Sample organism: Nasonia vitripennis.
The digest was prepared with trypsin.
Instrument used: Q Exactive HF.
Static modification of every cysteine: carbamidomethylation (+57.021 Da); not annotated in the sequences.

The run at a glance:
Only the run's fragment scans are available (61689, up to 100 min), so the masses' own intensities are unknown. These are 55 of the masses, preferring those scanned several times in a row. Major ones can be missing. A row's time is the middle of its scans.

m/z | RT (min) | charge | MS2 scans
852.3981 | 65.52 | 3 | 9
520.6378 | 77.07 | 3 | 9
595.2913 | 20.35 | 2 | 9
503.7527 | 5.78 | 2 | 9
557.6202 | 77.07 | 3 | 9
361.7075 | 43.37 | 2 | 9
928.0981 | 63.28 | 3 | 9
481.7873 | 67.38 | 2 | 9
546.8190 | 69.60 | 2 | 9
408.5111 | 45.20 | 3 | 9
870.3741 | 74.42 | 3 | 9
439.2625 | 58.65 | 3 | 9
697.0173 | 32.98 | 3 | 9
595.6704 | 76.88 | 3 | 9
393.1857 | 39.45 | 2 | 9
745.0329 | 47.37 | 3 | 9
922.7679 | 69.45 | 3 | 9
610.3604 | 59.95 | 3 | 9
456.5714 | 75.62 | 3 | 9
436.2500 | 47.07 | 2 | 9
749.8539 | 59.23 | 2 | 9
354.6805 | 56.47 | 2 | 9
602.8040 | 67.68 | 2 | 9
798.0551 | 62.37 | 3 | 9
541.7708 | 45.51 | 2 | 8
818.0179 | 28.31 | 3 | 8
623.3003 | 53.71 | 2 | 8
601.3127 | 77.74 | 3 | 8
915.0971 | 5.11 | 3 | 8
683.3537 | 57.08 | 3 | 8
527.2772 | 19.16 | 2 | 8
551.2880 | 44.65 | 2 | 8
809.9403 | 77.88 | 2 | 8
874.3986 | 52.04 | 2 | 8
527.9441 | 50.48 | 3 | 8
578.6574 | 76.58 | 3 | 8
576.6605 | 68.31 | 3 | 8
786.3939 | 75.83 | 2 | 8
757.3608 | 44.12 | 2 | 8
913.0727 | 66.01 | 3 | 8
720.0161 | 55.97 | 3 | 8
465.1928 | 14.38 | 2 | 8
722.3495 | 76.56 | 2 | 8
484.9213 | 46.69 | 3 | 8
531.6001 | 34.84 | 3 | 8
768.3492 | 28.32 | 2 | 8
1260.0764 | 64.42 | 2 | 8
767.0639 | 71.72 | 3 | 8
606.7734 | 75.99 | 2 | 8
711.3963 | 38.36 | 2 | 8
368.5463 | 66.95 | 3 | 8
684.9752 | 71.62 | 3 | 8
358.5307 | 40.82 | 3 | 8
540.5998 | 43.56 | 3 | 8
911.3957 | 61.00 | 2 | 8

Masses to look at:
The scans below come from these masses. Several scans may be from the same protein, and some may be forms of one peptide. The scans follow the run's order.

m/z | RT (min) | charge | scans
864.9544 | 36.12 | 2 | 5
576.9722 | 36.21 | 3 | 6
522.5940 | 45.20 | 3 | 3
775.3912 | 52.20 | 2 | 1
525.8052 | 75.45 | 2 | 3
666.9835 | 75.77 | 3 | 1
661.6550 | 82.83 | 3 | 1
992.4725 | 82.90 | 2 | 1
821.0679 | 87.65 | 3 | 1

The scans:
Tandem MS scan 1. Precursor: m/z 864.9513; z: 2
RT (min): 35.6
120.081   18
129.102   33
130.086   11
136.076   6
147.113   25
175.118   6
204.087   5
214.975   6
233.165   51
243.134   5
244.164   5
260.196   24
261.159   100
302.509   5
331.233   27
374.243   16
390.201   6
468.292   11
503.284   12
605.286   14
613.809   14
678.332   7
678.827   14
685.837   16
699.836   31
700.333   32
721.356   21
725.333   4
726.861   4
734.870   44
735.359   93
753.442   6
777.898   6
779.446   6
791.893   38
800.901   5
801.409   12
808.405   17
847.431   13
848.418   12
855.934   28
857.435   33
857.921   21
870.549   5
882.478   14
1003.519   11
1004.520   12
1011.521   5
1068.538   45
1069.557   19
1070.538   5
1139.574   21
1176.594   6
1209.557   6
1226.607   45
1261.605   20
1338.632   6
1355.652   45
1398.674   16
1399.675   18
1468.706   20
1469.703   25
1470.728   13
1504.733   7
Hits:
1. LFIESAGEEREHAIK: 99%
Protein: Ferritin (100116376, A0A7M6UVZ8)
Marked peaks: y1 at 147.113, y2 at 260.196, y3 at 331.233, y4 at 468.292, y6 at 753.442, y7 at 882.478, y8 at 1011.521, y9 at 1068.538, y10 at 1139.574, y11 at 1226.607, y11 2+ at 613.809, y12 at 1355.652, y12 2+ at 678.332, y13 2+ at 734.870, y14 2+ at 808.405, b2 at 261.159, b3 at 374.243, b4 at 503.284, b11 at 1261.605, b12 at 1398.674, b12 2+ at 699.836, b13 at 1469.703, b13 2+ at 735.359, b14 2+ at 791.893, y1-H2O at 129.102, y1-NH3 at 130.086, y12-NH3 at 1338.632, a2 at 233.165, p-H2O 2+ at 855.934, internal IE at 243.134, internal FIE at 390.201, imm(F) at 120.081, b12 2+ isotope at 700.333, b12 isotope at 1399.675

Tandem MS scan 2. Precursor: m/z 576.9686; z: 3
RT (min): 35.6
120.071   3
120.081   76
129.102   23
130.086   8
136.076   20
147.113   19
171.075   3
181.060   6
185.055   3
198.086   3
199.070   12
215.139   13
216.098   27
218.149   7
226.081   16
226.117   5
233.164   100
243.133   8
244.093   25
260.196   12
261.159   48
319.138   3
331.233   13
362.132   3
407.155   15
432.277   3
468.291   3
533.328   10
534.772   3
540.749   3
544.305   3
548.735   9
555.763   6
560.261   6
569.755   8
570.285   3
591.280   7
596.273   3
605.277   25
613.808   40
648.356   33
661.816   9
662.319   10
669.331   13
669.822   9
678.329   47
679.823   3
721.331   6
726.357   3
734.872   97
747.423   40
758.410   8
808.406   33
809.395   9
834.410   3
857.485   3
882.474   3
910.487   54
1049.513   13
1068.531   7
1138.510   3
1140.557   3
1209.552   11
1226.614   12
Same neutral mass as scan 1, in a different charge state and at about the same time. Shared peaks include that scan's y4, y7, y9, y11, y11 2+, y12 2+, y13 2+ and y14 2+.
Hits:
1. LFIESAGEEREHAIK: 99%
Protein: Ferritin (100116376, A0A7M6UVZ8)
Marked peaks: y1 at 147.113, y2 at 260.196, y3 at 331.233, y4 at 468.291, y7 at 882.474, y9 at 1068.531, y9 2+ at 534.772, y11 at 1226.614, y11 2+ at 613.808, y12 2+ at 678.329, y13 2+ at 734.872, y14 2+ at 808.406, b2 at 261.159, y1-H2O at 129.102, y1-NH3 at 130.086, y12-H2O 2+ at 669.331, y12-NH3 2+ at 669.822, a2 at 233.164, internal SAG-H2O at 198.086, internal IE-CO at 215.139, internal SAG at 216.098, internal IE at 243.133, imm(F) at 120.081

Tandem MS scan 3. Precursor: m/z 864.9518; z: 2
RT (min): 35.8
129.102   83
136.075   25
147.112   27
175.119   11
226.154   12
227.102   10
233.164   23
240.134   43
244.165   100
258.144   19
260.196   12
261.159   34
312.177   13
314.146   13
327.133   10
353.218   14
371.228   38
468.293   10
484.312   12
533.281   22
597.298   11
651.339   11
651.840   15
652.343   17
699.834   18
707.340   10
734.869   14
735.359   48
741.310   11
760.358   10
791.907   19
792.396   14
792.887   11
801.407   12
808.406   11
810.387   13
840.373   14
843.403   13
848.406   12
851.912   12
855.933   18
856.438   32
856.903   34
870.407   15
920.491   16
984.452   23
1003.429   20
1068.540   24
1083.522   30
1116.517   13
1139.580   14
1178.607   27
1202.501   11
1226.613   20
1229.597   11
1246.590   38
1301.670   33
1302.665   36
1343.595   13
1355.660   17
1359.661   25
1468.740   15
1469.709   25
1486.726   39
The same precursor as scan 1 and at about the same time. Shared peaks include that scan's y2, y4, y9, y10, y11, y12, y13 2+ and y14 2+.
Hits:
1. LFIESAGEEREHAIK: 99%
Protein: Ferritin (100116376, A0A7M6UVZ8)
Marked peaks: y1 at 147.112, y2 at 260.196, y4 at 468.293, y9 at 1068.540, y10 at 1139.580, y11 at 1226.613, y12 at 1355.660, y13 at 1468.740, y13 2+ at 734.869, y14 2+ at 808.406, b2 at 261.159, b12 2+ at 699.834, b13 at 1469.709, b13 2+ at 735.359, b14 2+ at 791.907, y1-H2O at 129.102, a2 at 233.164, p-H2O 2+ at 855.933, p-NH3 2+ at 856.438

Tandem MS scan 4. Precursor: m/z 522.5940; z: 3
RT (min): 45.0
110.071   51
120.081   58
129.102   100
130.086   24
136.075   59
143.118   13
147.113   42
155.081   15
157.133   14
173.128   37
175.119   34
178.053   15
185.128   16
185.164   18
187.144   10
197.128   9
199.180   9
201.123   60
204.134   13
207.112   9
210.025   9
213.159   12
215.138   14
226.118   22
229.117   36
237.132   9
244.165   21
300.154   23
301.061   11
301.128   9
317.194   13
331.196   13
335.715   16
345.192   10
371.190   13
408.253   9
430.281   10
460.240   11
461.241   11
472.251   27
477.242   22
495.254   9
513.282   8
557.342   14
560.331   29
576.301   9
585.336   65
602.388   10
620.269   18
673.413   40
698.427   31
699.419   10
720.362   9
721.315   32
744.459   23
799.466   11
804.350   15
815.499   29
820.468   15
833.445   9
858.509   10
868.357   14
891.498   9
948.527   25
Hits:
1. SIRDIIM[Oxidation]TCESPK: 99%
Protein: Ferritin (100116376, A0A7M6UVZ8)
Marked peaks: y1 at 147.113, y2 at 244.165, y3 at 331.196, y4 at 460.240, y5 at 620.269, y6 at 721.315, y7 at 868.357, b2 at 201.123, b4 at 472.251, b5 at 585.336, y1-H2O at 129.102, y1-NH3 at 130.086, y7-CH4SO at 804.350, a2 at 173.128, a5 at 557.342
Probable co-eluting peptide: DLAALGDKIK (2+), giving b2 at 229.117, b3 at 300.154, b4 at 371.190, y7 at 744.459, y8 at 815.499

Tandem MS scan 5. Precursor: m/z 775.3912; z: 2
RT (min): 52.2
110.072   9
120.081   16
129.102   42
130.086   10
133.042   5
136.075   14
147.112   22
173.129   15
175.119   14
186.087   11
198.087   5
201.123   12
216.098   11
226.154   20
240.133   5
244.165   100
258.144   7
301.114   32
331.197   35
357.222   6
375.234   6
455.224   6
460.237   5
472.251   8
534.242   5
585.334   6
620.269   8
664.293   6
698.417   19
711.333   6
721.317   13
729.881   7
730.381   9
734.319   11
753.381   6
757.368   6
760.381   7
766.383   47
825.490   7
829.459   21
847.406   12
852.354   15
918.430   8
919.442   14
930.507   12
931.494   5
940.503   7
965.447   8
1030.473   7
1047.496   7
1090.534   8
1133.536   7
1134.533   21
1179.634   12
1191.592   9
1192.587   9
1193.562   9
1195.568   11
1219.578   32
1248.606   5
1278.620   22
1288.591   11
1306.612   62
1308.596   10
Against scan 4, the neutral mass is about 15.99 Da lighter. Recurring here: that scan's b4, b5, y1, y2, y3, y4, y5 and y6. Moved by the same mass: that scan's y7 to 852.354.
Hits:
1. SIRDIIMTCESPK: 99%
Protein: Ferritin (100116376, A0A7M6UVZ8)
Marked peaks: y1 at 147.112, y2 at 244.165, y3 at 331.197, y4 at 460.237, y5 at 620.269, y6 at 721.317, y7 at 852.354, y8 at 965.447, b2 at 201.123, b3 at 357.222, b4 at 472.251, b5 at 585.334, b6 at 698.417, b7 at 829.459, b8 at 930.507, b9 at 1090.534, b10 at 1219.578, b11 at 1306.612, y1-H2O at 129.102, y1-NH3 at 130.086, y2-H2O at 226.154, b4-NH3 at 455.224, b11-H2O at 1288.591, a2 at 173.129, a11 at 1278.620, p-H2O 2+ at 766.383, imm(C(cam)) at 133.042
Probable co-eluting peptide: ANDLSQALAEEEEK (2+), giving b2 at 186.087, b3 at 301.114, y4 at 534.242, y6 at 734.319, y7 at 847.406, y10 at 1133.536

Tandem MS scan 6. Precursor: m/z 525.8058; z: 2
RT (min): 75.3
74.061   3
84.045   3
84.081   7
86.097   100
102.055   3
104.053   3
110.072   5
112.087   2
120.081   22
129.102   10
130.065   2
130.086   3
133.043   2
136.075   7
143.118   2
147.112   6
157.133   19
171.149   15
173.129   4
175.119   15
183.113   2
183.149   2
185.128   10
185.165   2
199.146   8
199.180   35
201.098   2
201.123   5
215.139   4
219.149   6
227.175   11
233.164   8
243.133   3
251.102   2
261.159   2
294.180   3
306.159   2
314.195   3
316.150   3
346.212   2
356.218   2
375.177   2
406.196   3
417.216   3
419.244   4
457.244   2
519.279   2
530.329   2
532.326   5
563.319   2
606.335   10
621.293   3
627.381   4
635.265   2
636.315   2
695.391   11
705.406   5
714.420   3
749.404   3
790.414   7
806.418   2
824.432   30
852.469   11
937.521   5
Hits:
1. IIEYLLMR: 99%
Protein: Ferritin (100116376, A0A7M6UVZ8)
Marked peaks: y1 at 175.119, y2 at 306.159, y3 at 419.244, y4 at 532.326, y5 at 695.391, y6 at 824.432, y7 at 937.521, b2 at 227.175, b3 at 356.218, b4 at 519.279, y6-H2O at 806.418, a2 at 199.180, internal IE-CO at 215.139, internal IE at 243.133, internal IEY at 406.196, imm(E-H2O) at 84.045, imm(L/I) at 86.097, imm(E) at 102.055, imm(M) at 104.053, imm(R-NH3) at 112.087, imm(Y) at 136.075

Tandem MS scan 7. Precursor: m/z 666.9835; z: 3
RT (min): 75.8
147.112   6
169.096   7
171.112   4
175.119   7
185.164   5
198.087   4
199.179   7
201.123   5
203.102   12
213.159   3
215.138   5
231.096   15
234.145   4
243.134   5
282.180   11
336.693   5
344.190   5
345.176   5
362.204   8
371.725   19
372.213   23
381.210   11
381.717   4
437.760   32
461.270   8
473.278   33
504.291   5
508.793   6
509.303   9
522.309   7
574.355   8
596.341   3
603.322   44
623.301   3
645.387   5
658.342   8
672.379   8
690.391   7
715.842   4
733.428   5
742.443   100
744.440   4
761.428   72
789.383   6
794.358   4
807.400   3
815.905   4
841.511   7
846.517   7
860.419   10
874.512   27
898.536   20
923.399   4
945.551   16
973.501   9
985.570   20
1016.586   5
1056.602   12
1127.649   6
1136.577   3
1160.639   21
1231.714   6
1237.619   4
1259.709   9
Hits:
1. TEIEAAM[Oxidation]TYLAMGAHFAR: 90%
Protein: Ferritin (100116376, A0A7M6UVZ8)
Marked peaks: y1 at 175.119, y6 at 658.342, y7 at 789.383, y8 at 860.419, y9 at 973.501, y10 at 1136.577, y11 at 1237.619, b2 at 231.096, a2 at 203.102
Probable co-eluting peptide: RYAIVSAIAASGVPALVQSK (3+), giving y1 at 147.112, y2 at 234.145, y3 at 362.204, y4 at 461.270, b4 at 504.291, y5 at 574.355, b6 at 690.391, y7 at 742.443, b7 at 761.428, y8 at 841.511, b8 at 874.512, y9 at 898.536, b9 at 945.551, y10 at 985.570, b10 at 1016.586, y11 at 1056.602, y12 at 1127.649, b12 at 1160.639, b13 at 1259.709

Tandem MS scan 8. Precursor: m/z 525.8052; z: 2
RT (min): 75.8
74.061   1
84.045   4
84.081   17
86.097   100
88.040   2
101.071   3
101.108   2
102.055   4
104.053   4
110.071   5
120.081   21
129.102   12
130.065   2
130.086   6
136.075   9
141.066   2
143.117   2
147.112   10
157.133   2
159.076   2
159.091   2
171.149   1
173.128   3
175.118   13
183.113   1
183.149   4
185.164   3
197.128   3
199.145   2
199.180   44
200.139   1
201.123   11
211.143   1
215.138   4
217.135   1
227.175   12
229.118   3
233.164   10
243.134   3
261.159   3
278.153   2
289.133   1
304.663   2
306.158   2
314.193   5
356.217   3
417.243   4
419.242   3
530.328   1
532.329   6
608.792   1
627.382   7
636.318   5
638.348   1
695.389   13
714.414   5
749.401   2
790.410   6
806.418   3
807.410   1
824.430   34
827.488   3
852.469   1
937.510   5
The same precursor as scan 6 and at about the same time. The peaks in common include that scan's b3, y1, y2, y3, y4, y5, y6 and y7.
Hits:
1. IIEYLLMR: 99%
Protein: Ferritin (100116376, A0A7M6UVZ8)
Marked peaks: y1 at 175.118, y2 at 306.158, y3 at 419.242, y4 at 532.329, y5 at 695.389, y6 at 824.430, y7 at 937.510, b2 at 227.175, b3 at 356.217, y2-NH3 at 289.133, y6-H2O at 806.418, y6-NH3 at 807.410, a2 at 199.180, internal IE-CO at 215.138, internal IE at 243.134, imm(E-H2O) at 84.045, imm(L/I) at 86.097, imm(E) at 102.055, imm(M) at 104.053, imm(Y) at 136.075
Probable co-eluting peptide: KFNM[Oxidation]VIISPILER (3+), giving y3 at 417.243, y4 at 530.328, y5 at 627.382, b5 at 636.318, y6 at 714.414, b6 at 749.401

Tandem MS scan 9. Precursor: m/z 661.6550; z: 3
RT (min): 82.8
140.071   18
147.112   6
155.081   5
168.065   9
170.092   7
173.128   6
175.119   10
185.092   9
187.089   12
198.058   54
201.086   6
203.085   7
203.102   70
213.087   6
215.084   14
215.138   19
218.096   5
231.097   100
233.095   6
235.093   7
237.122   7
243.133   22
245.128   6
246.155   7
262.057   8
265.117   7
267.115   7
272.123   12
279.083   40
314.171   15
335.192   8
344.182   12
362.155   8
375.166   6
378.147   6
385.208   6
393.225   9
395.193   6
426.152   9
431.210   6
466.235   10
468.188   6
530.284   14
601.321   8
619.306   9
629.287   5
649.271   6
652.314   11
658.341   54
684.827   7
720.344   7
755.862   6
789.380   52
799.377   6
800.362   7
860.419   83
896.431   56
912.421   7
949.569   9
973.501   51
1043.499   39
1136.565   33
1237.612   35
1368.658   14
Relative to scan 7, this peptide measures about 15.99 Da lighter. Recurring here: that scan's b2, y1, y6, y7, y8, y9, y10 and y11.
Hits:
1. TEIEAAMTYLAMGAHFAR: 99%
Protein: Ferritin (100116376, A0A7M6UVZ8)
Marked peaks: y1 at 175.119, y2 at 246.155, y3 at 393.225, y4 at 530.284, y5 at 601.321, y6 at 658.341, y7 at 789.380, y7 2+ at 395.193, y8 at 860.419, y9 at 973.501, y10 at 1136.565, y11 at 1237.612, y11 2+ at 619.306, y12 at 1368.658, y12 2+ at 684.827, y13 2+ at 720.344, y14 2+ at 755.862, b2 at 231.097, b3 at 344.182, b2-H2O at 213.087, a2 at 203.102, internal EA at 201.086, internal AM at 203.085, internal MT-H2O at 215.084, internal EI-CO at 215.138, internal MT at 233.095, internal TY-CO at 237.122, internal EI at 243.133, internal TY at 265.117, internal EAA at 272.123, internal IEA at 314.171, internal IEAA at 385.208
Probable co-eluting peptide: MM[Oxidation]FPFWMSTK (2+), giving y1 at 147.112, b2 at 279.083, y3 at 335.192, b3 at 426.152, y4 at 466.235, y5 at 652.314, y6 at 799.377, y7 at 896.431, y8 at 1043.499

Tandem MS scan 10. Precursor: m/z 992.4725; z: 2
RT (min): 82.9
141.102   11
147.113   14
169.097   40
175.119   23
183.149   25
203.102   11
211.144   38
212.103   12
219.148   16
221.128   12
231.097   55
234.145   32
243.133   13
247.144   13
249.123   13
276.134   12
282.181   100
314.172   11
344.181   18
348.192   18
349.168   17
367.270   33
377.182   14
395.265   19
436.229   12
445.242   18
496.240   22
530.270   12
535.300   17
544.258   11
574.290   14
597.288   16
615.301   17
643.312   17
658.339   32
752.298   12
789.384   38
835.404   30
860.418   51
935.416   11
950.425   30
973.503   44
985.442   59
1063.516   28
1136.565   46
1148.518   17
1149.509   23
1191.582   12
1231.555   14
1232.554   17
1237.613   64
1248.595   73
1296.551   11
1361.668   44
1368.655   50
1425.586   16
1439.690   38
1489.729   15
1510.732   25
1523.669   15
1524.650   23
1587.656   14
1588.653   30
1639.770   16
Hits:
1. TEIEAAMTYLAMGAHFAR via the M+1 peak: 99%
Protein: Ferritin (100116376, A0A7M6UVZ8)
Marked peaks: y1 at 175.119, y6 at 658.339, y7 at 789.384, y8 at 860.418, y9 at 973.503, y10 at 1136.565, y11 at 1237.613, y12 at 1368.655, y13 at 1439.690, y14 at 1510.732, y15 at 1639.770, b2 at 231.097, b3 at 344.181, b5 at 544.258, b6 at 615.301, b6-H2O at 597.288, a2 at 203.102, internal IEA at 314.172, internal YLA at 348.192

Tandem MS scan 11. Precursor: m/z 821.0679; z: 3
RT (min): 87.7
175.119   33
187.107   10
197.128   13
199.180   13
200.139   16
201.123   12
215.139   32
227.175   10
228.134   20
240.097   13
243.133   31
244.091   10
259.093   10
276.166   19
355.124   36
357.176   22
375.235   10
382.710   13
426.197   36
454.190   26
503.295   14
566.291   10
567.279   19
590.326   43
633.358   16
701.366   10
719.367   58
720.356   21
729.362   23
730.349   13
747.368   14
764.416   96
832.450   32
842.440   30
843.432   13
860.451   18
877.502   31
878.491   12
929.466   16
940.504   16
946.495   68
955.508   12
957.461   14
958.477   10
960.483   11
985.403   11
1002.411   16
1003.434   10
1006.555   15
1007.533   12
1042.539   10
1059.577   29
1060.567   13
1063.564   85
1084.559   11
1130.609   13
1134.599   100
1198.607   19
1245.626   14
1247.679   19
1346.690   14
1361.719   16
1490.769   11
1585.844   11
Hits:
1. EEWNSGVEALTDALNLESQVTR: 99%
Protein: Ferritin (100116376, A0A7M6UVZ8)
Marked peaks: y1 at 175.119, y2 at 276.166, y3 at 375.235, y4 at 503.295, y5 at 590.326, y6 at 719.367, y7 at 832.450, y8 at 946.495, y9 at 1059.577, y10 at 1130.609, y12 at 1346.690, b2 at 259.093, b9 at 1002.411, y8-NH3 at 929.466, internal NLE at 357.176
Probable co-eluting peptide: QQDVIYLLENIAGELPNQHLR (3+), giving b6 at 747.368, y6 at 764.416, b7 at 860.451, y7 at 877.502, y9 at 1063.564, y10 at 1134.599, y11 at 1247.679, y12 at 1361.719, y13 at 1490.769

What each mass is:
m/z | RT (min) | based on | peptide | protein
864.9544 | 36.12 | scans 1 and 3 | LFIESAGEEREHAIK | Ferritin (A0A7M6UVZ8)
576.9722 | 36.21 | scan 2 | LFIESAGEEREHAIK | Ferritin (A0A7M6UVZ8)
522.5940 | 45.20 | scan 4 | SIRDIIM[Oxidation]TCESPK | Ferritin (A0A7M6UVZ8)
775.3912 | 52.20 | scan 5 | SIRDIIMTCESPK | Ferritin (A0A7M6UVZ8)
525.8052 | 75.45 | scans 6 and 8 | IIEYLLMR | Ferritin (A0A7M6UVZ8)
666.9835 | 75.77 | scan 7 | TEIEAAM[Oxidation]TYLAMGAHFAR | Ferritin (A0A7M6UVZ8)
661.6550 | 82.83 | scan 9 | TEIEAAMTYLAMGAHFAR | Ferritin (A0A7M6UVZ8)
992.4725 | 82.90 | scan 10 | TEIEAAMTYLAMGAHFAR via the M+1 peak | Ferritin (A0A7M6UVZ8)
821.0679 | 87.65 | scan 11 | EEWNSGVEALTDALNLESQVTR | Ferritin (A0A7M6UVZ8)

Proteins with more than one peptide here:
- Scans 1, 2, 3, 4, 5, 6, 7, 8, 9, 10 and 11: 5 peptides of Ferritin (100116376, A0A7M6UVZ8). These scans cover residues 52-69, 80-102 and 122-156 of its 215 residues.